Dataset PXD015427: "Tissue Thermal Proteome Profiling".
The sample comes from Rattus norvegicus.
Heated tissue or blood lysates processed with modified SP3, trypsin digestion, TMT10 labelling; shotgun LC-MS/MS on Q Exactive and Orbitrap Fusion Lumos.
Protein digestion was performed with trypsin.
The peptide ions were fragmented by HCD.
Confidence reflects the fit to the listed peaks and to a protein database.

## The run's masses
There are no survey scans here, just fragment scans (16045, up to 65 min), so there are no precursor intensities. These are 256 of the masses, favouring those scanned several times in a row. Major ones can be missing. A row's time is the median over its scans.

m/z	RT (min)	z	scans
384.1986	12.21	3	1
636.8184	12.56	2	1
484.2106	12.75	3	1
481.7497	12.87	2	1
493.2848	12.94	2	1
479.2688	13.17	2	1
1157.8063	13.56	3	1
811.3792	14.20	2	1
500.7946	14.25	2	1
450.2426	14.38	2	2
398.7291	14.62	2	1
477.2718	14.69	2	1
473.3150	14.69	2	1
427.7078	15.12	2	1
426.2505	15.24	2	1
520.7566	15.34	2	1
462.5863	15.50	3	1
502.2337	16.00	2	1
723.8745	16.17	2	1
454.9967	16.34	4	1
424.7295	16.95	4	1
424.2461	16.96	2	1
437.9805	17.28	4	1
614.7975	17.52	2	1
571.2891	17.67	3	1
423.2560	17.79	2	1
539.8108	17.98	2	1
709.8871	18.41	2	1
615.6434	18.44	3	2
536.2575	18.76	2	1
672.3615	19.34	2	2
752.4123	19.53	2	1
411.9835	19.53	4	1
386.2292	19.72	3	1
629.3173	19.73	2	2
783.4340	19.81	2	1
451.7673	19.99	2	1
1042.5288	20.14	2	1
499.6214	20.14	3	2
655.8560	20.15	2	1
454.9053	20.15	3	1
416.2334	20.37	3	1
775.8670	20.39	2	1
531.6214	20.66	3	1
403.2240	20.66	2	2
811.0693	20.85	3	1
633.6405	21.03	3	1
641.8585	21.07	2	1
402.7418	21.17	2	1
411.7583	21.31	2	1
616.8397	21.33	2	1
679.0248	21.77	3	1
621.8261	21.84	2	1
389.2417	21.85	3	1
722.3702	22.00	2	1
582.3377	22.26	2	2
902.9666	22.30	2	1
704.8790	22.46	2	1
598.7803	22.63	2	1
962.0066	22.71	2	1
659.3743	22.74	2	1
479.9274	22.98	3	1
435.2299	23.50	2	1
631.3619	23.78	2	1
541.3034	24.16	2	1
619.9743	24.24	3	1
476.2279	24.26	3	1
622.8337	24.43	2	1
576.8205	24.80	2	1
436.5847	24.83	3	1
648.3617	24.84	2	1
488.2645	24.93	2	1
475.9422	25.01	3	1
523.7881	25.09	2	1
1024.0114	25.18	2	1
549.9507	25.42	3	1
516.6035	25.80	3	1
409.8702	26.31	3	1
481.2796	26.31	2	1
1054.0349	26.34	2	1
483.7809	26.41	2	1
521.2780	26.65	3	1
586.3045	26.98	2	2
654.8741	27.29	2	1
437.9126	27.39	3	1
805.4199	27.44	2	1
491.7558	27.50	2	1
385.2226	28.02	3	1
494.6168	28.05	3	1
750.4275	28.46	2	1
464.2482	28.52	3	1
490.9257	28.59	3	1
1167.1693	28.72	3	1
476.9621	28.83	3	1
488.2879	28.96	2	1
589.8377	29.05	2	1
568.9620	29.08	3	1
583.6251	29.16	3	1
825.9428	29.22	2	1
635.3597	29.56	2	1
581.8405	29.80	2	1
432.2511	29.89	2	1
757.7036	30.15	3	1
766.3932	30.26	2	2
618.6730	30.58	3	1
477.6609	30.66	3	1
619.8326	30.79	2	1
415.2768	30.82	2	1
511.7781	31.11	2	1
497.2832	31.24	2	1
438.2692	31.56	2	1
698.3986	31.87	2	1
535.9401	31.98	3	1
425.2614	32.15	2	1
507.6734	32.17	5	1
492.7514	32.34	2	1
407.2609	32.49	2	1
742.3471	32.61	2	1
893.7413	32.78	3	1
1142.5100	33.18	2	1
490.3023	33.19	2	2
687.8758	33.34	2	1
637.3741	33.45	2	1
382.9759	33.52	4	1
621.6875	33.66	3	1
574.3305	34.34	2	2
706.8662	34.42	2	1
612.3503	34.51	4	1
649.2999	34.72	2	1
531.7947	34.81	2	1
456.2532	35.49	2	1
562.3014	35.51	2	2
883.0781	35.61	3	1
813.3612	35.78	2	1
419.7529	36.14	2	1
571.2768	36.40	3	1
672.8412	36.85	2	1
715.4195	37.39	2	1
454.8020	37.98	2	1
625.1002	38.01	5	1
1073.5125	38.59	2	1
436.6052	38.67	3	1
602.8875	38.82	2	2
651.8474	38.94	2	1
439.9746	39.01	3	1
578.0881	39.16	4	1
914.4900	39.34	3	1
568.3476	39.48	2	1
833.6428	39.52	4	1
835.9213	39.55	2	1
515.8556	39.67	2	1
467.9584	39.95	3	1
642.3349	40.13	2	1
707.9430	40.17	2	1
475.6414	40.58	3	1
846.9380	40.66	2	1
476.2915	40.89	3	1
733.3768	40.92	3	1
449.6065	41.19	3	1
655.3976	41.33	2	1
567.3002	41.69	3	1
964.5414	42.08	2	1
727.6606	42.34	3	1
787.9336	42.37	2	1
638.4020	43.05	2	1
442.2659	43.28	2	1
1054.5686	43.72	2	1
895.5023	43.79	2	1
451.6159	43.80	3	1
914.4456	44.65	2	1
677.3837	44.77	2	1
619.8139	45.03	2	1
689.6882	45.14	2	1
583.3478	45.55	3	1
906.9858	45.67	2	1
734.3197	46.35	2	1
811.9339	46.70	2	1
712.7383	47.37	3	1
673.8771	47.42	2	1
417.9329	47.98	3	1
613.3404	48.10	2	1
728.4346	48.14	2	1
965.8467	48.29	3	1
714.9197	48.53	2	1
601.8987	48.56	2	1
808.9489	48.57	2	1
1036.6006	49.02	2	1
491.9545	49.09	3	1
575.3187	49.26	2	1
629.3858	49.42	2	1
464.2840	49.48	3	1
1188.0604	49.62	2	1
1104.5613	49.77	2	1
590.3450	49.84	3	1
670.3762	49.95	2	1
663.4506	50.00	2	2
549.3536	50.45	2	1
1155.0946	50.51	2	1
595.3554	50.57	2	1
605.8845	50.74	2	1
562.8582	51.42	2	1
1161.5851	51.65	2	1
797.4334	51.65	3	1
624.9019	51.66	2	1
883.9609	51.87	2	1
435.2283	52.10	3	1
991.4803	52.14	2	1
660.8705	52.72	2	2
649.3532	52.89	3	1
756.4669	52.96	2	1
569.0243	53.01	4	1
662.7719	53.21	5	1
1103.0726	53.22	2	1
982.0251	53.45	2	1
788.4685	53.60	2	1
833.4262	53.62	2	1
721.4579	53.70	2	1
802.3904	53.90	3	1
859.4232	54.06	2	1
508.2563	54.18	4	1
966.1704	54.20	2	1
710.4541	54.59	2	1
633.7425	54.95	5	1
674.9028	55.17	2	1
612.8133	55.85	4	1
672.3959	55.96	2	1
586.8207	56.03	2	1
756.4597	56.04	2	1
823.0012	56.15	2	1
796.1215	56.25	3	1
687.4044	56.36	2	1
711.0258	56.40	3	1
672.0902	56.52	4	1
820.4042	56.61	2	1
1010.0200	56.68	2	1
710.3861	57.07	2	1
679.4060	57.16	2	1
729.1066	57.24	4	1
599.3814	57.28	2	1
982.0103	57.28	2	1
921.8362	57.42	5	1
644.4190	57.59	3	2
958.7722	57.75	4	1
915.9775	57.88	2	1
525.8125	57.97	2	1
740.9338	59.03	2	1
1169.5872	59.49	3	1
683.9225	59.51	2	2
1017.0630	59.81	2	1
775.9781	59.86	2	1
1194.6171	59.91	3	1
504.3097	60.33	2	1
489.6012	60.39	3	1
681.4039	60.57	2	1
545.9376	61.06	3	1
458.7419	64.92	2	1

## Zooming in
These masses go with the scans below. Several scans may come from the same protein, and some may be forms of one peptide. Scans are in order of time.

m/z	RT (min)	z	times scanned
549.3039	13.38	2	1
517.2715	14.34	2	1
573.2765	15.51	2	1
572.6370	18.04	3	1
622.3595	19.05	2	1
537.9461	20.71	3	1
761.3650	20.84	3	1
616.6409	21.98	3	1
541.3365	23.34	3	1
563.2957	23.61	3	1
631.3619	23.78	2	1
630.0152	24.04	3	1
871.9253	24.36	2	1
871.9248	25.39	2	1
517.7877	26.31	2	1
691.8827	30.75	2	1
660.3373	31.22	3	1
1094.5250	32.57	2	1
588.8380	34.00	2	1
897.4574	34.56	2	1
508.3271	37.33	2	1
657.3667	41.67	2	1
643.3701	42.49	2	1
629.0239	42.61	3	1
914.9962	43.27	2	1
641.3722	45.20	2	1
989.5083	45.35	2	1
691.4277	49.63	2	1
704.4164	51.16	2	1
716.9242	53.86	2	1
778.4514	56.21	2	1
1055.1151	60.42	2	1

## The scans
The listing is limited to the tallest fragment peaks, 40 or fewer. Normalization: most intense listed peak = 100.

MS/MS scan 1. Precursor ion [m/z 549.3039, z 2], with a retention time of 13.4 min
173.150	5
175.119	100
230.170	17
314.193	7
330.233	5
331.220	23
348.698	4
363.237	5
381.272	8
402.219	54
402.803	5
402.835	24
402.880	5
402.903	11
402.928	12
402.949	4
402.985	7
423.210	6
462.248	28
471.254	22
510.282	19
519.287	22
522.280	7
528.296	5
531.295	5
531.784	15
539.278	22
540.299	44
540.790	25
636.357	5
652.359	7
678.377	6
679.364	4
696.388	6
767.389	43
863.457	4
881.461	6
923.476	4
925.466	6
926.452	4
Potential peptides:
- [TMT6plex]-GDHLDRR (confidence 90%)
Ions assigned: 175.119 y1 | 230.170 whole tag | 314.193 y2-NH3 | 331.220 y2 | 348.698 y5 2+ | 402.219 b2 | 462.248 b6 2+ | 522.280 internal HLDR | 539.278 b3 | 540.299 precursor-H2O 2+ | 540.790 precursor-NH3 2+ | 652.359 b4 | 678.377 y5-H2O | 679.364 y5-NH3 | 696.388 y5 | 767.389 b5

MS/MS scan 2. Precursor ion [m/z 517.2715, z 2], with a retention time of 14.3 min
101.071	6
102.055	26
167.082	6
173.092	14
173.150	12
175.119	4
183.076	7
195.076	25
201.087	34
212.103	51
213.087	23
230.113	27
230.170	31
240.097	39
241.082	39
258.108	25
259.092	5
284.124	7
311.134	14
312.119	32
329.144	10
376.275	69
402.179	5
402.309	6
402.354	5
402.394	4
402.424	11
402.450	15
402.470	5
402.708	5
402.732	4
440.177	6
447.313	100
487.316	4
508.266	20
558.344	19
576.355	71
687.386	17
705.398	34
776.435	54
Potential peptides: none found

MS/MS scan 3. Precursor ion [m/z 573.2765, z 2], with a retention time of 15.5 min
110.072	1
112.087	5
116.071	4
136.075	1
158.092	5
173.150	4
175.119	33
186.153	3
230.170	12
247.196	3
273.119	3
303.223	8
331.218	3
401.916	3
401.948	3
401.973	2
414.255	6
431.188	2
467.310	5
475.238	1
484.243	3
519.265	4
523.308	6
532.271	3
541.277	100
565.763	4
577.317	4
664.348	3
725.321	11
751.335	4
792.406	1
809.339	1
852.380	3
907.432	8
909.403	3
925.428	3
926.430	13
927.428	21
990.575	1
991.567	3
Potential peptides:
- [TMT6plex]-TM[Oxidation]YSQDR (confidence 90%)
Ions assigned: 112.087 R-NH3 immonium | 136.075 Y immonium | 158.092 y1-NH3 | 175.119 y1 | 230.170 whole tag | 273.119 y2-NH3 | 303.223 a1 | 331.218 b1 | 414.255 b2-CH4SO | 541.277 precursor-CH4SO 2+ | 577.317 b3-CH4SO | 664.348 b4-CH4SO | 751.335 y6-CH4SO | 792.406 b5-CH4SO | 907.432 b6-CH4SO

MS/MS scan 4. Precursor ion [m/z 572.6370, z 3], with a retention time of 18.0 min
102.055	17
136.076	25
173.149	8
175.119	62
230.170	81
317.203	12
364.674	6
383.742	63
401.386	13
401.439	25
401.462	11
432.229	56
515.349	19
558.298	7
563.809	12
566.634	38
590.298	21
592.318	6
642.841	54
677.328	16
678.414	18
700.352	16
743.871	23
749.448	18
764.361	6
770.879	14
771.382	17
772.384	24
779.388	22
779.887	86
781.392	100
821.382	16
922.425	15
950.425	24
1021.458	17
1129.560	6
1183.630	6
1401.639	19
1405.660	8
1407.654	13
Potential peptides:
- [TMT6plex]-SDTGSSGEAYK[TMT6plex]R (confidence 99%)
Ions assigned: 102.055 E immonium | 136.076 Y immonium | 175.119 y1 | 230.170 whole tag | 317.203 b1 | 383.742 y4 2+ | 432.229 b2 | 515.349 y2-NH3 | 563.809 y8 2+ | 566.634 precursor-H2O 3+ | 590.298 b4 | 592.318 y9 2+ | 642.841 y10 2+ | 677.328 b5 | 678.414 y3-NH3 | 700.352 y11 2+ | 749.448 y4-NH3 | 764.361 b6 | 821.382 b7 | 922.425 a8 | 950.425 b8 | 1021.458 b9 | 1183.630 y9

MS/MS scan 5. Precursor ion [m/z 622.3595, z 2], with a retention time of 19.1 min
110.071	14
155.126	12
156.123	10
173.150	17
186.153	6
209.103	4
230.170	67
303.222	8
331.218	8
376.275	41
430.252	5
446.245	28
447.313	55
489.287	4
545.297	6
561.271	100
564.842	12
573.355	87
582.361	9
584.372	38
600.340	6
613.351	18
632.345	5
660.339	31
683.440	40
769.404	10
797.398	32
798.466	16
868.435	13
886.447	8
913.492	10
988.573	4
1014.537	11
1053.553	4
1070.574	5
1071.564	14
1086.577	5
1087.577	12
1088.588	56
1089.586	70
Potential peptides:
- [TMT6plex]-TDDVHAK[TMT6plex] (confidence 99%)
Ions assigned: 110.071 H immonium | 209.103 internal HA | 230.170 whole tag | 303.222 a1 | 331.218 b1 | 376.275 y1 | 446.245 b2 | 447.313 y2 | 561.271 b3 | 584.372 y3 | 613.351 precursor-H2O 2+ | 632.345 a4 | 660.339 b4 | 683.440 y4 | 769.404 a5 | 797.398 b5 | 798.466 y5 | 868.435 b6 | 913.492 y6

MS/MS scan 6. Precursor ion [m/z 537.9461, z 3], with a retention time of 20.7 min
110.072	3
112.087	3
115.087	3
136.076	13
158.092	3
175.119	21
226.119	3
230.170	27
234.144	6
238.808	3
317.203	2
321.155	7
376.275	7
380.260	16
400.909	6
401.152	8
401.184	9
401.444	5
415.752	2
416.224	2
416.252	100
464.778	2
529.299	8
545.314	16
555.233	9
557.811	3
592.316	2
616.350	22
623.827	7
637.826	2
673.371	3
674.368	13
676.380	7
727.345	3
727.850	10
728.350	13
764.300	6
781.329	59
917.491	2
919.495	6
Potential peptides:
- [TMT6plex]-EK[TMT6plex]DPEGC[Carbamidomethyl]YR (confidence 99%)
Ions assigned: 112.087 R-NH3 immonium | 136.076 Y immonium | 158.092 y1-NH3 | 175.119 y1 | 230.170 whole tag | 321.155 y2-NH3 | 416.252 b3 2+ | 464.778 b4 2+ | 529.299 b5 2+ | 555.233 y4 | 557.811 b6 2+ | 637.826 b7 2+ | 764.300 y6-NH3 | 781.329 y6

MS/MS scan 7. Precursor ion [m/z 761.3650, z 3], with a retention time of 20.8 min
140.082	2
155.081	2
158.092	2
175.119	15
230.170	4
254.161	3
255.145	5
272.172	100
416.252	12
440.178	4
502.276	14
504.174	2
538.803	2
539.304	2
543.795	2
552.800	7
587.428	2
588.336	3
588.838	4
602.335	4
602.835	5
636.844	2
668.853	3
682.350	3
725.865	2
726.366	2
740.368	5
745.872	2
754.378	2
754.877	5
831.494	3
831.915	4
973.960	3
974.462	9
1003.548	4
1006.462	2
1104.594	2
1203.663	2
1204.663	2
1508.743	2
Potential peptides:
- [TMT6plex]-K[TMT6plex]EDGDTVC[Carbamidomethyl]SGPGM[Oxidation]SDPR (confidence 99%)
Ions assigned: 155.081 internal GP | 158.092 y1-NH3 | 175.119 y1 | 230.170 whole tag | 254.161 y2-H2O | 255.145 y2-NH3 | 272.172 y2 | 416.252 b3 2+ | 502.276 b5 2+ | 504.174 internal PGM[Oxidation]SD | 543.795 b6-H2O 2+ | 552.800 b6 2+ | 587.428 b1 | 602.335 b7 2+ | 602.835 b7 2+ isotope | 682.350 b8 2+ | 725.865 b9 2+ | 726.366 b9 2+ isotope | 754.378 b10 2+ | 831.494 b3 | 1003.548 b5 | 1104.594 b6 | 1203.663 b7 | 1204.663 b7 isotope

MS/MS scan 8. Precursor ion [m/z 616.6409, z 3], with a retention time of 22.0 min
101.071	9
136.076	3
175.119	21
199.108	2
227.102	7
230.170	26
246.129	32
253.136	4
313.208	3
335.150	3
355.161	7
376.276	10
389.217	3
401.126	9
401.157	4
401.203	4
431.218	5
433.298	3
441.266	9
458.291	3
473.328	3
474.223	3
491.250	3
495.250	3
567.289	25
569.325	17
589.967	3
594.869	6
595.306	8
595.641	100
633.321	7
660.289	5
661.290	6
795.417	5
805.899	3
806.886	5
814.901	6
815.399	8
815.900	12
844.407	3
Potential peptides:
- [TMT6plex]-M[Oxidation]QQPEQALADC[Carbamidomethyl]RR (confidence 90%)
Ions assigned: 101.071 Q immonium | 175.119 y1 | 230.170 whole tag | 246.129 y3 2+ | 313.208 y2-H2O | 355.161 internal QPE | 431.218 y7 2+ | 441.266 b2-CH4SO | 474.223 y3-NH3 | 491.250 y3 | 495.250 y8 2+ | 569.325 b3-CH4SO | 595.306 precursor-CH4SO 3+ | 633.321 b3 | 660.289 y5-NH3 | 795.417 b5-CH4SO | 844.407 y7-NH3

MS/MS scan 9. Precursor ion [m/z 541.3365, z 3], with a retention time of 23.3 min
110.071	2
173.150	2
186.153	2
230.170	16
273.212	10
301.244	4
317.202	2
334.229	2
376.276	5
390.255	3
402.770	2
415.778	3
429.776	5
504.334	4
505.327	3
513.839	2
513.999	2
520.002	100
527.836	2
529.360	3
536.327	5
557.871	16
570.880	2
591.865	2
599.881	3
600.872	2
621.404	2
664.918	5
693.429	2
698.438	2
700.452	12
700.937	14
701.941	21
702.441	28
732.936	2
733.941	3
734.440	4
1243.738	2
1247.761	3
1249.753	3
Potential peptides:
- [TMT6plex]-STM[Oxidation]K[TMT6plex]PVQK[TMT6plex] (confidence 90%)
Ions assigned: 230.170 whole tag | 317.202 b1 | 376.276 y1 | 390.255 a2 | 504.334 y2 | 520.002 precursor-CH4SO 3+ | 529.360 y5 2+ | 700.452 y4

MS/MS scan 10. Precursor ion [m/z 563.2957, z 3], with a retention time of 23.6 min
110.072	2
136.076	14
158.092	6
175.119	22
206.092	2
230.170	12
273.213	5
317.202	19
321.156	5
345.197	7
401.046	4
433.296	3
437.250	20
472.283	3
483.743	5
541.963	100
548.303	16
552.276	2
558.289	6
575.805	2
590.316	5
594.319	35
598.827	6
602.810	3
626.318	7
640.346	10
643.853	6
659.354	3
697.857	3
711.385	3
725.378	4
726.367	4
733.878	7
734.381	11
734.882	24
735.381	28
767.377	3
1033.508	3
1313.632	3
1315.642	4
Potential peptides:
- [TMT6plex]-DM[Oxidation]TGK[TMT6plex]EDVYR (confidence 99%)
Ions assigned: 136.076 Y immonium | 158.092 y1-NH3 | 175.119 y1 | 230.170 whole tag | 317.202 a1 | 321.156 y2-NH3 | 345.197 b1 | 437.250 y3 | 541.963 precursor-CH4SO 3+ | 548.303 y7 2+ | 552.276 y4 | 590.316 y8-NH3 2+ | 598.827 y8 2+ | 626.318 b7 2+ | 659.354 internal GK[TMT6plex]ED

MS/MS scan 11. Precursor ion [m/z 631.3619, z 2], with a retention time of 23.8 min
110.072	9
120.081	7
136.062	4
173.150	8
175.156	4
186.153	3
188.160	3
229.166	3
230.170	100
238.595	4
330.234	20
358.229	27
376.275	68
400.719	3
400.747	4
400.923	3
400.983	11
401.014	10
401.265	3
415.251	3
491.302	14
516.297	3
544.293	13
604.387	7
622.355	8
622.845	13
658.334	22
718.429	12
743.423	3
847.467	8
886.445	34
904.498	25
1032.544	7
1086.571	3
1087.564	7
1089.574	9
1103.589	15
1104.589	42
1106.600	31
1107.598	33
Potential peptides:
- [TMT6plex]-QGENIDK[TMT6plex] (confidence 99%)
Ions assigned: 230.170 whole tag | 330.234 a1 | 358.229 b1 | 376.275 y1 | 415.251 b2 | 491.302 y2 | 516.297 a3 | 544.293 b3 | 604.387 y3 | 622.355 precursor-H2O 2+ | 622.845 precursor-NH3 2+ | 658.334 b4 | 718.429 y4 | 847.467 y5 | 886.445 b6 | 904.498 y6

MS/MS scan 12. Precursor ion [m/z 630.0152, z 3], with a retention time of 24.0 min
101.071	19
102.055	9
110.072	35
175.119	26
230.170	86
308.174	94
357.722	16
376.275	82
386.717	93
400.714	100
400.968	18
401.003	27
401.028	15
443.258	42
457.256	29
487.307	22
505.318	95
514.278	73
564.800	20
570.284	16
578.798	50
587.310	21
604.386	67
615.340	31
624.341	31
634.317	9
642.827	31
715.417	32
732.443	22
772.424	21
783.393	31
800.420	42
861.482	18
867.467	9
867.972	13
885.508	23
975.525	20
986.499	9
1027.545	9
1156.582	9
Potential peptides:
- [TMT6plex]-RGGDGQINEQVEK[TMT6plex] (confidence 99%)
Ions assigned: 101.071 Q immonium | 102.055 E immonium | 230.170 whole tag | 308.174 b4 2+ | 357.722 y4-H2O 2+ | 376.275 y1 | 400.714 b6 2+ | 457.256 b7 2+ | 487.307 y2-H2O | 505.318 y2 | 514.278 b8 2+ | 570.284 b9-NH3 2+ | 578.798 b9 2+ | 604.386 y3 | 615.340 b4 | 624.341 precursor-NH3 3+ | 634.317 b10-NH3 2+ | 642.827 b10 2+ | 715.417 y4-NH3 | 732.443 y4 | 772.424 a6 | 783.393 b6-NH3 | 800.420 b6 | 861.482 y5 | 975.525 y6 | 1027.545 b8 | 1156.582 b9

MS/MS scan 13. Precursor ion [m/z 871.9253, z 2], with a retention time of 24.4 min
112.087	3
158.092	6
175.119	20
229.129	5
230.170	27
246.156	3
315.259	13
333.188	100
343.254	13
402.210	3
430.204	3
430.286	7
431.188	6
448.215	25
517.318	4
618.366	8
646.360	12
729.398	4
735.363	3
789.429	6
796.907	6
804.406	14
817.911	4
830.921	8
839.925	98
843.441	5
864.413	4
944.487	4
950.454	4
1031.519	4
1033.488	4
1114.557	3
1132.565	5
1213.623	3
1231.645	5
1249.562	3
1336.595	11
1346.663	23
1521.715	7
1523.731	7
Potential peptides:
- [TMT6plex]-LSSEM[Oxidation]NTSTVN[Deamidated]SAR (confidence 99%)
Ions assigned: 112.087 R-NH3 immonium | 158.092 y1-NH3 | 175.119 y1 | 229.129 y2-NH3 | 230.170 whole tag | 246.156 y2 | 315.259 a1 | 333.188 y3 | 343.254 b1 | 430.204 y4-H2O | 430.286 b2 | 431.188 y4-NH3 | 448.215 y4 | 517.318 b3 | 618.366 a4 | 646.360 b4 | 729.398 b5-CH4SO | 735.363 y7 | 839.925 precursor-CH4SO 2+ | 843.441 b6-CH4SO | 944.487 b7-CH4SO | 950.454 y9 | 1031.519 b8-CH4SO | 1033.488 y10-CH4SO | 1132.565 b9-CH4SO | 1249.562 y12-CH4SO | 1336.595 y13-CH4SO | 1346.663 b11-CH4SO

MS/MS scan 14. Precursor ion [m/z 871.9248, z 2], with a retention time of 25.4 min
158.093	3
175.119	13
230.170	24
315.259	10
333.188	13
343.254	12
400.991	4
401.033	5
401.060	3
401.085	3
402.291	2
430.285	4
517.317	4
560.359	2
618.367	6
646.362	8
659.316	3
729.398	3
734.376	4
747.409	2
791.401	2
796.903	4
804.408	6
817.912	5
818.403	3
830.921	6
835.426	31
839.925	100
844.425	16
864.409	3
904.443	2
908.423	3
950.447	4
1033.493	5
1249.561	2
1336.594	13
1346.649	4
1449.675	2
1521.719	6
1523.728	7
Same precursor as scan 13. A modification may sit on another residue here, which would move the fragments between the two sites. Recurring here: that scan's b1, b2, b3, b4, y1, y3 and y9.
Potential peptides:
- [TMT6plex]-LSSEM[Oxidation]N[Deamidated]TSTVNSAR (confidence 99%)
Ions assigned: 158.093 y1-NH3 | 175.119 y1 | 230.170 whole tag | 315.259 a1 | 333.188 y3 | 343.254 b1 | 402.291 a2 | 430.285 b2 | 517.317 b3 | 618.367 a4 | 646.362 b4 | 729.398 b5-CH4SO | 734.376 y7 | 818.403 y8-NH3 | 835.426 y8 | 839.925 precursor-CH4SO 2+ | 844.425 b6-CH4SO | 908.423 b6 | 950.447 y9 | 1033.493 y10-CH4SO | 1249.561 y12-CH4SO | 1336.594 y13-CH4SO

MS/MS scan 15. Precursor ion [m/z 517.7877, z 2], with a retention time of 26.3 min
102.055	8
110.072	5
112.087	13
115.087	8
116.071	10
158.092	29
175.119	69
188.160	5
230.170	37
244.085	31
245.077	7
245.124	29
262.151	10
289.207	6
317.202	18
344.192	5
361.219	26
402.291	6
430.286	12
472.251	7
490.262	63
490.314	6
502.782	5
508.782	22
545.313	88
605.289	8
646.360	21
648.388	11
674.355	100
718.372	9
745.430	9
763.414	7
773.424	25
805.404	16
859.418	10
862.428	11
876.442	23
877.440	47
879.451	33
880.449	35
Potential peptides:
- [TMT6plex]-SLDEVSR (confidence 99%)
Ions assigned: 102.055 E immonium | 112.087 R-NH3 immonium | 158.092 y1-NH3 | 175.119 y1 | 230.170 whole tag | 245.077 internal DE | 245.124 y2-NH3 | 262.151 y2 | 289.207 a1 | 317.202 b1 | 344.192 y3-NH3 | 361.219 y3 | 402.291 a2 | 430.286 b2 | 472.251 y4-H2O | 490.262 y4 | 508.782 precursor-H2O 2+ | 545.313 b3 | 605.289 y5 | 646.360 a4 | 674.355 b4 | 718.372 y6 | 745.430 a5 | 773.424 b5

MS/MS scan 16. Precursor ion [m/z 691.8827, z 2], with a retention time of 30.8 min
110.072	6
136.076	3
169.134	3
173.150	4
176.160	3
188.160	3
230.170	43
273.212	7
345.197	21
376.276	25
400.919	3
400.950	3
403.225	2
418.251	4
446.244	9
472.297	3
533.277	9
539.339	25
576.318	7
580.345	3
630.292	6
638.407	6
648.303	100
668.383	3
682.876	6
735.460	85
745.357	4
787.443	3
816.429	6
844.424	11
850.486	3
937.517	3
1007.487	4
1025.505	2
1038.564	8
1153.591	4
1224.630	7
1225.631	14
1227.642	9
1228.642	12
Potential peptides:
- [TMT6plex]-DTSDPVYK[TMT6plex] (confidence 99%)
Ions assigned: 136.076 Y immonium | 230.170 whole tag | 345.197 b1 | 376.276 y1 | 418.251 a2 | 446.244 b2 | 533.277 b3 | 539.339 y2 | 630.292 b4-H2O | 638.407 y3 | 648.303 b4 | 682.876 precursor-H2O 2+ | 735.460 y4 | 745.357 b5 | 816.429 a6 | 844.424 b6 | 850.486 y5 | 937.517 y6 | 1007.487 b7 | 1038.564 y7

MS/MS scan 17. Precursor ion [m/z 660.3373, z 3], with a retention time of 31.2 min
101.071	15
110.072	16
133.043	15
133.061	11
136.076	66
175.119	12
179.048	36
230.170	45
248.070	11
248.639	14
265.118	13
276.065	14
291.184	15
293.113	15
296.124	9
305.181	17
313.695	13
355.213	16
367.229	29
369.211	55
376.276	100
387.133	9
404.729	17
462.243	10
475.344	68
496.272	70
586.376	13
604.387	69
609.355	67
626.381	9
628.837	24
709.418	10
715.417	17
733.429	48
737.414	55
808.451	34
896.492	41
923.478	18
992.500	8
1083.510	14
Potential peptides:
- [TMT6plex]-HELQAN[Deamidated]C[Carbamidomethyl]YEEVK[TMT6plex] (confidence 99%)
Ions assigned: 101.071 Q immonium | 110.072 H immonium | 133.043 C(cam) immonium | 136.076 Y immonium | 230.170 whole tag | 248.070 internal N[Deamidated]C[Carbamidomethyl]-CO | 248.639 b2 2+ | 265.118 internal YE-CO | 276.065 internal N[Deamidated]C[Carbamidomethyl] | 293.113 internal YE | 305.181 b3 2+ | 367.229 b1 | 369.211 b4 2+ | 376.276 y1 | 404.729 b5 2+ | 462.243 b6 2+ | 475.344 y2 | 496.272 b2 | 586.376 y3-H2O | 604.387 y3 | 609.355 b3 | 709.418 a4 | 715.417 y4-H2O | 733.429 y4 | 737.414 b4 | 808.451 b5 | 896.492 y5 | 923.478 b6 | 1083.510 b7

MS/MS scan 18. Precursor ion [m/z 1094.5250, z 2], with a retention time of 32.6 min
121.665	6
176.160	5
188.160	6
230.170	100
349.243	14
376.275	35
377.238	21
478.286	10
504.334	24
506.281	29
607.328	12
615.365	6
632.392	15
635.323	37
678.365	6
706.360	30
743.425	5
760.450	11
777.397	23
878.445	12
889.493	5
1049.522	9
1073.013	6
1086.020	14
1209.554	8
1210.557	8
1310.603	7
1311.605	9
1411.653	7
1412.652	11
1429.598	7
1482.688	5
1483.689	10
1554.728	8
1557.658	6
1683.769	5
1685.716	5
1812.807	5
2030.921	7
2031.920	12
Potential peptides:
- [TMT6plex]-FEEAATTC[Carbamidomethyl]C[Carbamidomethyl]EQQQK[TMT6plex] (confidence 99%)
Ions assigned: 230.170 whole tag | 349.243 a1 | 376.275 y1 | 377.238 b1 | 478.286 a2 | 504.334 y2 | 506.281 b2 | 607.328 a3 | 615.365 y3-NH3 | 632.392 y3 | 635.323 b3 | 678.365 a4 | 706.360 b4 | 743.425 y4-NH3 | 760.450 y4 | 777.397 b5 | 878.445 b6 | 889.493 y5 | 1049.522 y6 | 1086.020 precursor-NH3 2+ | 1209.554 y7 | 1210.557 y7 isotope | 1310.603 y8 | 1311.605 y8 isotope | 1411.653 y9 | 1412.652 y9 isotope | 1482.688 y10

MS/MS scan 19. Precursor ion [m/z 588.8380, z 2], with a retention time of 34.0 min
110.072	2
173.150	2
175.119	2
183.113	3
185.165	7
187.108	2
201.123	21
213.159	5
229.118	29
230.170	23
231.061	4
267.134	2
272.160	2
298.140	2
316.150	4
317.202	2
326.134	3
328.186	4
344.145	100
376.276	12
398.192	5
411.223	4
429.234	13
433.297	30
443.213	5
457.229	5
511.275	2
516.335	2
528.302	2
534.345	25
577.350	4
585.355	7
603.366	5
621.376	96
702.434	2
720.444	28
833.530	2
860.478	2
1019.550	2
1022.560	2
Potential peptides:
- LDDLVSTGK[TMT6plex] (confidence 99%)
Ions assigned: 185.165 internal LV-CO | 187.108 internal VS | 201.123 a2 | 213.159 internal LV | 229.118 b2 | 230.170 whole tag | 231.061 internal DD | 316.150 a3 | 326.134 b3-H2O | 328.186 internal DLV | 344.145 b3 | 376.276 y1 | 429.234 a4 | 433.297 y2 | 443.213 internal DDLV | 457.229 b4 | 516.335 y3-H2O | 534.345 y3 | 603.366 y4-H2O | 621.376 y4 | 702.434 y5-H2O | 720.444 y5 | 833.530 y6

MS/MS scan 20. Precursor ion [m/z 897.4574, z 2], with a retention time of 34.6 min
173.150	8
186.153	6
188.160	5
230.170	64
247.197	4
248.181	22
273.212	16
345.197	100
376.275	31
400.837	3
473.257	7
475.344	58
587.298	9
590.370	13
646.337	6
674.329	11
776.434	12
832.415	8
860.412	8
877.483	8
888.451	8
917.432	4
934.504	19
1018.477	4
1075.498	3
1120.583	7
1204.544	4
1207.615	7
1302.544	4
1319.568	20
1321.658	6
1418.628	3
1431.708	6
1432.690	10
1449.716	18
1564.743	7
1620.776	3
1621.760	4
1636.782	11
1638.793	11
Potential peptides:
- [TMT6plex]-N[Deamidated]QNSWGTGEDVK[TMT6plex] (confidence 99%)
Ions assigned: 230.170 whole tag | 345.197 b1 | 376.275 y1 | 473.257 b2 | 475.344 y2 | 587.298 b3 | 590.370 y3 | 646.337 a4 | 674.329 b4 | 776.434 y5 | 832.415 a5 | 860.412 b5 | 877.483 y6 | 888.451 precursor-H2O 2+ | 917.432 b6 | 934.504 y7 | 1018.477 b7 | 1075.498 b8 | 1120.583 y8 | 1204.544 b9 | 1207.615 y9 | 1302.544 b10-NH3 | 1319.568 b10 | 1321.658 y10 | 1418.628 b11 | 1431.708 y11-H2O | 1432.690 y11-NH3 | 1449.716 y11

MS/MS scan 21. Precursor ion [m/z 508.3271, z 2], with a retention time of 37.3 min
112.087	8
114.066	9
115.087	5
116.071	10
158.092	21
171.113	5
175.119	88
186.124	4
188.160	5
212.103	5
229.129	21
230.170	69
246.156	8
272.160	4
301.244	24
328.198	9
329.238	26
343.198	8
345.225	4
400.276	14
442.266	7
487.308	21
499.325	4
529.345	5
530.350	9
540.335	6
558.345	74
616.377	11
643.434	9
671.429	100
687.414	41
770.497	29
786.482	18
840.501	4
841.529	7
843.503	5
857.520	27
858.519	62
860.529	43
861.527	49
Potential peptides:
- [TMT6plex]-VASALVAR (confidence 99%)
Ions assigned: 112.087 R-NH3 immonium | 158.092 y1-NH3 | 171.113 internal VA | 175.119 y1 | 229.129 y2-NH3 | 230.170 whole tag | 246.156 y2 | 272.160 internal SAL | 301.244 a1 | 328.198 y3-NH3 | 329.238 b1 | 343.198 internal ASAL | 345.225 y3 | 400.276 b2 | 487.308 b3 | 499.325 precursor-H2O 2+ | 529.345 y5 | 530.350 a4 | 540.335 b4-H2O | 558.345 b4 | 616.377 y6 | 643.434 a5 | 671.429 b5 | 687.414 y7 | 770.497 b6 | 841.529 b7

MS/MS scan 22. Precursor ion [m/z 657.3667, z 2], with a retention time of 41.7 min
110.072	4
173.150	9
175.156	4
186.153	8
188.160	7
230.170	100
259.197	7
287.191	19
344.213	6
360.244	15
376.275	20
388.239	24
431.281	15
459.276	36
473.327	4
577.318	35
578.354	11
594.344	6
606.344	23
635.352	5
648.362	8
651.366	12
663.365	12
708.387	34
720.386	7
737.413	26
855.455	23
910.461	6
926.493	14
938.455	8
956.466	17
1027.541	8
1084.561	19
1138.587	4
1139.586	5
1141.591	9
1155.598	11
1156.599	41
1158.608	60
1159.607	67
Potential peptides:
- [TMT6plex]-GTAFGGW[Dioxidation]K[TMT6plex] (confidence 90%)
Ions assigned: 230.170 whole tag | 259.197 a1 | 287.191 b1 | 360.244 a2 | 376.275 y1 | 388.239 b2 | 431.281 a3 | 459.276 b3 | 577.318 y2-NH3 | 594.344 y2 | 606.344 b4 | 648.362 precursor-H2O 2+ | 651.366 y3 | 663.365 b5 | 708.387 y4 | 720.386 b6 | 855.455 y5 | 910.461 a7 | 926.493 y6 | 938.455 b7 | 1027.541 y7

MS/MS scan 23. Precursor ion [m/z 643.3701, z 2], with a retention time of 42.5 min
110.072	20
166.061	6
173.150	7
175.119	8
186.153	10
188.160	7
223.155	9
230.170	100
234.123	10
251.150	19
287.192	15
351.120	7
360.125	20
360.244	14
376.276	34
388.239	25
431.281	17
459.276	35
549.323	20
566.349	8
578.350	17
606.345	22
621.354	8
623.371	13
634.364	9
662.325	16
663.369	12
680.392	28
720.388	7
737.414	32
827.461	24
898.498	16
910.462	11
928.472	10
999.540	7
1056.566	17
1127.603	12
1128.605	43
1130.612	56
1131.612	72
Against scan 22, the neutral mass is about 27.99 Da lighter. Recurring here: scan 22's b1, b2, b3, b4, b5, b6 and y1. Moved by the same mass: that scan's b7 to 910.462, y2 to 566.349, y3 to 623.371, y4 to 680.392, y5 to 827.461.
Potential peptides:
- [TMT6plex]-GTAFGGW[Trp->Kynurenin]K[TMT6plex] (confidence 90%)
Ions assigned: 230.170 whole tag | 287.192 b1 | 360.244 a2 | 376.276 y1 | 388.239 b2 | 431.281 a3 | 459.276 b3 | 549.323 y2-NH3 | 566.349 y2 | 578.350 a4 | 606.345 b4 | 623.371 y3 | 634.364 precursor-H2O 2+ | 663.369 b5 | 680.392 y4 | 720.388 b6 | 827.461 y5 | 898.498 y6 | 910.462 b7 | 999.540 y7

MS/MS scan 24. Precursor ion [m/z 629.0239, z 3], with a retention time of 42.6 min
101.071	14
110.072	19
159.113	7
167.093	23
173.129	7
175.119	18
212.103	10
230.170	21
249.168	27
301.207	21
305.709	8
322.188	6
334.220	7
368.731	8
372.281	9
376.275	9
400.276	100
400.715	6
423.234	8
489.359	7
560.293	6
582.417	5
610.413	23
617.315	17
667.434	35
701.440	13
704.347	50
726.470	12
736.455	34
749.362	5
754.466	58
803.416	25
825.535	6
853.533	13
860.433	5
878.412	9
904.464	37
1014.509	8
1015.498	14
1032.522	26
Potential peptides:
- [TMT6plex]-AVPLGSVQTVSGHTFR (confidence 99%)
Ions assigned: 101.071 Q immonium | 110.072 H immonium | 175.119 y1 | 230.170 whole tag | 301.207 b1 | 322.188 y2 | 372.281 a2 | 400.276 b2 | 423.234 y3 | 560.293 y4 | 582.417 a4 | 610.413 b4 | 617.315 y5 | 667.434 b5 | 704.347 y6 | 726.470 a6 | 736.455 b6-H2O | 754.466 b6 | 803.416 y7 | 825.535 a7 | 853.533 b7 | 904.464 y8 | 1014.509 y9-H2O | 1015.498 y9-NH3 | 1032.522 y9

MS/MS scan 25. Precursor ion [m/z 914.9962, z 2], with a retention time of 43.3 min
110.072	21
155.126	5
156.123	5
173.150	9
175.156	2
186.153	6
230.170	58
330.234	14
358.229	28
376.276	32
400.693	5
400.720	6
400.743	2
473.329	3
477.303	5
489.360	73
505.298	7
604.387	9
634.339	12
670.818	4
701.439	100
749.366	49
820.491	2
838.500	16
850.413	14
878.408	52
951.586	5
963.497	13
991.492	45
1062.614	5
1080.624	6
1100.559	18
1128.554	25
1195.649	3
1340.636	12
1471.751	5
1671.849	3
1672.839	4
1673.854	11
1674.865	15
Potential peptides:
- [TMT6plex]-QFEDELHPDLK[TMT6plex] (confidence 99%)
Ions assigned: 110.072 H immonium | 230.170 whole tag | 330.234 a1 | 358.229 b1 | 376.276 y1 | 477.303 a2 | 489.360 y2 | 505.298 b2 | 604.387 y3 | 634.339 b3 | 670.818 b9 2+ | 701.439 y4 | 749.366 b4 | 820.491 y5-H2O | 838.500 y5 | 850.413 a5 | 878.408 b5 | 951.586 y6 | 963.497 a6 | 991.492 b6 | 1062.614 y7-H2O | 1080.624 y7 | 1100.559 a7 | 1128.554 b7 | 1195.649 y8 | 1340.636 b9 | 1471.751 y10

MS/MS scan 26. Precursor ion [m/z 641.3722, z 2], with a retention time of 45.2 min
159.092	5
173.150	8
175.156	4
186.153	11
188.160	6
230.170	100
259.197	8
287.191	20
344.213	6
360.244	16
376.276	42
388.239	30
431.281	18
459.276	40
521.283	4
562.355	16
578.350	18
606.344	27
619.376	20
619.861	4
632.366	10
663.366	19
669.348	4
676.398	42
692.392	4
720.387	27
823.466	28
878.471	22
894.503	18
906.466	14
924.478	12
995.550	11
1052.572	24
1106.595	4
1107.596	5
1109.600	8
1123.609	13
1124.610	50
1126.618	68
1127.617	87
Compared with scan 23, the neutral mass is about 4.00 Da lighter. The peaks in common include that scan's b1, b2, b3, b4, b5, b6 and y1. Moved by the same mass: that scan's b7 to 906.466, y2 to 562.355, y3 to 619.376, y4 to 676.398, y5 to 823.466.
Potential peptides:
- [TMT6plex]-GTAFGGWK[TMT6plex] (confidence 99%)
Ions assigned: 159.092 W immonium | 230.170 whole tag | 259.197 a1 | 287.191 b1 | 360.244 a2 | 376.276 y1 | 388.239 b2 | 431.281 a3 | 459.276 b3 | 562.355 y2 | 578.350 a4 | 606.344 b4 | 619.376 y3 | 632.366 precursor-H2O 2+ | 663.366 b5 | 676.398 y4 | 692.392 a6 | 720.387 b6 | 823.466 y5 | 878.471 a7 | 894.503 y6 | 906.466 b7 | 995.550 y7

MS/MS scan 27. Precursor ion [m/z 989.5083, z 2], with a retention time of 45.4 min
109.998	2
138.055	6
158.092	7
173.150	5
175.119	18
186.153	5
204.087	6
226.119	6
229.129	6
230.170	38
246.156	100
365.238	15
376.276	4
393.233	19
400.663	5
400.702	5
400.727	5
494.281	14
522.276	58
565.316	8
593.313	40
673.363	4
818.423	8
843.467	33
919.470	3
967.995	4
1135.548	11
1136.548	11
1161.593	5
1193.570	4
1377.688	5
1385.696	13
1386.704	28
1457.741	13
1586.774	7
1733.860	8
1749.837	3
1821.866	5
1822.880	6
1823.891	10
Potential peptides:
- [TMT6plex]-YEAPQTTDGLAGALDAR (confidence 99%)
Ions assigned: 158.092 y1-NH3 | 175.119 y1 | 226.119 internal PQ | 229.129 y2-NH3 | 230.170 whole tag | 246.156 y2 | 365.238 a1 | 393.233 b1 | 494.281 a2 | 522.276 b2 | 565.316 a3 | 593.313 b3 | 673.363 y7 | 818.423 b5 | 843.467 y9 | 919.470 b6 | 1135.548 b8 | 1136.548 b8 isotope | 1385.696 y14

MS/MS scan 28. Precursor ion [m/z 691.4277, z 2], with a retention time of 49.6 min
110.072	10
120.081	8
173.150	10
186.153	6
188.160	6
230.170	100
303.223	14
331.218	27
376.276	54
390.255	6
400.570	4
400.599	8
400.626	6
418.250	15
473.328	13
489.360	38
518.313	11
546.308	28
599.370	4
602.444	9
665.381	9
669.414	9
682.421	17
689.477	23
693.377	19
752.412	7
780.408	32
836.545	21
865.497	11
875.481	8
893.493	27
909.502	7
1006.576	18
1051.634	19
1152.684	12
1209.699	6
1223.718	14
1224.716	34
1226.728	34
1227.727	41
Potential peptides:
- [TMT6plex]-TSQFSILK[TMT6plex] (confidence 99%)
Ions assigned: 120.081 F immonium | 230.170 whole tag | 303.223 a1 | 331.218 b1 | 376.276 y1 | 390.255 a2 | 418.250 b2 | 489.360 y2 | 518.313 a3 | 546.308 b3 | 602.444 y3 | 665.381 a4 | 682.421 precursor-H2O 2+ | 689.477 y4 | 693.377 b4 | 752.412 a5 | 780.408 b5 | 836.545 y5 | 865.497 a6 | 875.481 b6-H2O | 893.493 b6 | 1006.576 b7 | 1051.634 y7

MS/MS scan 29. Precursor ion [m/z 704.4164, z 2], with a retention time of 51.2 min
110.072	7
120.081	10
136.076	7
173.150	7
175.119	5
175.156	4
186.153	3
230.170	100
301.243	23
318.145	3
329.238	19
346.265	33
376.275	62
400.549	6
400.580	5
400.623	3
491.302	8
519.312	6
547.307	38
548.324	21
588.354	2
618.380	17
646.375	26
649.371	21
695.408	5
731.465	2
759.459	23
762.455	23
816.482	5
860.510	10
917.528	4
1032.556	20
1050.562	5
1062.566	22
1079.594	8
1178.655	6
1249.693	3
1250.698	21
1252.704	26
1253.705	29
Potential peptides:
- [TMT6plex]-VW[Dioxidation]VLTGDK[TMT6plex] (confidence 90%)
Ions assigned: 230.170 whole tag | 301.243 a1 | 318.145 internal W[Dioxidation]V | 329.238 b1 | 376.275 y1 | 491.302 y2 | 519.312 a2 | 547.307 b2 | 548.324 y3 | 618.380 a3 | 646.375 b3 | 649.371 y4 | 695.408 precursor-H2O 2+ | 731.465 a4 | 759.459 b4 | 762.455 y5 | 860.510 b5 | 917.528 b6 | 1032.556 b7 | 1062.566 y7-NH3 | 1079.594 y7

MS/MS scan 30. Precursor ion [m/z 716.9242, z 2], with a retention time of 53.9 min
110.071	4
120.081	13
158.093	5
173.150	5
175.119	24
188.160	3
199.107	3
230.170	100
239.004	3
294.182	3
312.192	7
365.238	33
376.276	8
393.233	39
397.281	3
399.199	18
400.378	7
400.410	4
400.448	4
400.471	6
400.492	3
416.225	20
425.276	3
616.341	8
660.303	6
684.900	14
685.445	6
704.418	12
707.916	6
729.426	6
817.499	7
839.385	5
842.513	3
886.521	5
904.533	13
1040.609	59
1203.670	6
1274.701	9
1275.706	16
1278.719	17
Potential peptides:
- [TMT6plex]-YPTLISIPGSR (confidence 99%)
Ions assigned: 158.093 y1-NH3 | 175.119 y1 | 199.107 internal PT | 230.170 whole tag | 294.182 internal PTL-H2O | 312.192 internal PTL | 365.238 a1 | 393.233 b1 | 399.199 y4-NH3 | 416.225 y4 | 425.276 internal PTLI | 616.341 y6 | 704.418 b4 | 707.916 precursor-H2O 2+ | 729.426 y7 | 817.499 b5 | 842.513 y8 | 886.521 b6-H2O | 904.533 b6 | 1040.609 y10

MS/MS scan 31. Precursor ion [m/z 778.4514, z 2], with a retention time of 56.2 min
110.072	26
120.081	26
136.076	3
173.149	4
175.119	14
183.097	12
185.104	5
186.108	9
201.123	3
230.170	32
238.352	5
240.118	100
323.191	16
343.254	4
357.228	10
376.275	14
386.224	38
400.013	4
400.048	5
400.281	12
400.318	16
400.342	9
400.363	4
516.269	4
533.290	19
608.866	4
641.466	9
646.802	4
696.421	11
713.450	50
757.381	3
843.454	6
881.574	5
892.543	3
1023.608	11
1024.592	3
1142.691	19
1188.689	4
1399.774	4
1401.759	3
Potential peptides: unidentified

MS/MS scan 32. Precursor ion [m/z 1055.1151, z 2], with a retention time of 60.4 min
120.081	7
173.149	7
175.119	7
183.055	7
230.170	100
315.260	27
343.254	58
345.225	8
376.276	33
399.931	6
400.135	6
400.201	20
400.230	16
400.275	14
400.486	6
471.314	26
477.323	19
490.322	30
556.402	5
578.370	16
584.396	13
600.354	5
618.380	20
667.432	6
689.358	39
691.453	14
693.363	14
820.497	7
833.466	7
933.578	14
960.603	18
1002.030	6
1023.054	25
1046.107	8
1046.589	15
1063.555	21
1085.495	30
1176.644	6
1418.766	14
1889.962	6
Potential peptides:
- [TMT6plex]-LFQTNTELLELTTK[TMT6plex] (confidence 99%)
Ions assigned: 120.081 F immonium | 230.170 whole tag | 315.260 a1 | 343.254 b1 | 376.276 y1 | 477.323 y2 | 490.322 b2 | 578.370 y3 | 618.380 b3 | 691.453 y4 | 820.497 y5 | 833.466 b5 | 933.578 y6 | 1046.107 precursor-H2O 2+ | 1046.589 precursor-NH3 2+ | 1063.555 b7 | 1176.644 b8 | 1418.766 b10

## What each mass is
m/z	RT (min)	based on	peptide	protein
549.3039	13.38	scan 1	[TMT6plex]-GDHLDRR	Vac14
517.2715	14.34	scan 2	not assigned	-
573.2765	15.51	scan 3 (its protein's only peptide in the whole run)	[TMT6plex]-TM[Oxidation]YSQDR	Mrps22 (rests on one peptide)
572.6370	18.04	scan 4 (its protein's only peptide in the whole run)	[TMT6plex]-SDTGSSGEAYK[TMT6plex]R	Parl (rests on one peptide)
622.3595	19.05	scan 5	[TMT6plex]-TDDVHAK[TMT6plex]	Ddx1
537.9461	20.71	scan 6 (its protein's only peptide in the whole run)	[TMT6plex]-EK[TMT6plex]DPEGC[Carbamidomethyl]YR	Coa7 (rests on one peptide)
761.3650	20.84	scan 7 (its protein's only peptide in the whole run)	[TMT6plex]-K[TMT6plex]EDGDTVC[Carbamidomethyl]SGPGM[Oxidation]SDPR	Clasp2 (rests on one peptide)
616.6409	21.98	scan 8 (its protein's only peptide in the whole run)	[TMT6plex]-M[Oxidation]QQPEQALADC[Carbamidomethyl]RR	Stub1 (rests on one peptide)
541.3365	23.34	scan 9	[TMT6plex]-STM[Oxidation]K[TMT6plex]PVQK[TMT6plex]	Hspa5
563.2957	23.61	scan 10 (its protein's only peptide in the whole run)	[TMT6plex]-DM[Oxidation]TGK[TMT6plex]EDVYR	Copg2 (rests on one peptide)
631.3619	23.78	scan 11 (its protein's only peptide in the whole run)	[TMT6plex]-QGENIDK[TMT6plex]	Tasor2 (rests on one peptide)
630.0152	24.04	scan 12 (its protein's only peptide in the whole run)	[TMT6plex]-RGGDGQINEQVEK[TMT6plex]	Pex14 (rests on one peptide)
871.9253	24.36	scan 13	[TMT6plex]-LSSEM[Oxidation]NTSTVN[Deamidated]SAR	Lmnb1
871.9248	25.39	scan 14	[TMT6plex]-LSSEM[Oxidation]N[Deamidated]TSTVNSAR	Lmnb1
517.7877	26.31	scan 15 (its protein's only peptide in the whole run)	[TMT6plex]-SLDEVSR	Plscr2 (rests on one peptide)
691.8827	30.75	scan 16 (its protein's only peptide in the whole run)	[TMT6plex]-DTSDPVYK[TMT6plex]	Rapgef6 (rests on one peptide)
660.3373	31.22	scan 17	[TMT6plex]-HELQAN[Deamidated]C[Carbamidomethyl]YEEVK[TMT6plex]	Cfl1
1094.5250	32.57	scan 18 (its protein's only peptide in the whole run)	[TMT6plex]-FEEAATTC[Carbamidomethyl]C[Carbamidomethyl]EQQQK[TMT6plex]	Afm (rests on one peptide)
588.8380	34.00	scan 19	LDDLVSTGK[TMT6plex]	Ddx1
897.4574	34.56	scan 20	[TMT6plex]-N[Deamidated]QNSWGTGEDVK[TMT6plex]	Lmnb1
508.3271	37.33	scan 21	[TMT6plex]-VASALVAR	Sepsecs
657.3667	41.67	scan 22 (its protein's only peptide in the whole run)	[TMT6plex]-GTAFGGW[Dioxidation]K[TMT6plex]	Adh5 (rests on one peptide)
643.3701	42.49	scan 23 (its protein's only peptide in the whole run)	[TMT6plex]-GTAFGGW[Trp->Kynurenin]K[TMT6plex]	Adh5 (rests on one peptide)
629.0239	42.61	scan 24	[TMT6plex]-AVPLGSVQTVSGHTFR	Sepsecs
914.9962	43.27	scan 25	[TMT6plex]-QFEDELHPDLK[TMT6plex]	Ppil1
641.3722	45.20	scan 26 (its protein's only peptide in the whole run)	[TMT6plex]-GTAFGGWK[TMT6plex]	Adh5 (rests on one peptide)
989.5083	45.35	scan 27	[TMT6plex]-YEAPQTTDGLAGALDAR	Tom1
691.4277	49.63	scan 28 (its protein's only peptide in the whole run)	[TMT6plex]-TSQFSILK[TMT6plex]	Naaladl2 (rests on one peptide)
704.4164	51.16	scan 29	[TMT6plex]-VW[Dioxidation]VLTGDK[TMT6plex]	Atp11c
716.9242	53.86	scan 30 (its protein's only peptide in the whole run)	[TMT6plex]-YPTLISIPGSR	Kctd12b (rests on one peptide)
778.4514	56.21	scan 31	not assigned	-
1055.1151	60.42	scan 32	[TMT6plex]-LFQTNTELLELTTK[TMT6plex]	Atp11c

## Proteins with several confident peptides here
- Scans 5 and 19: 2 peptides of ATP-dependent RNA helicase DDX1 (Ddx1, Q641Y8). These scans cover residues 350-358 and 466-472 of its 740 residues.
- Scans 13, 14 and 20: 2 peptides of Lamin-B1 (Lmnb1, P70615). These scans cover residues 277-290 and 517-528 of its 587 residues.
- Scans 21 and 24: 2 peptides of O-phosphoseryl-tRNA(Sec) selenium transferase (Sepsecs, A6IJH3). These scans cover residues 79-86 and 405-420 of its 504 residues.
- Scans 29 and 32: 2 peptides of Phospholipid-transporting ATPase (Atp11c, D3ZFC5). These scans cover residues 670-677 and 690-703 of its 1151 residues.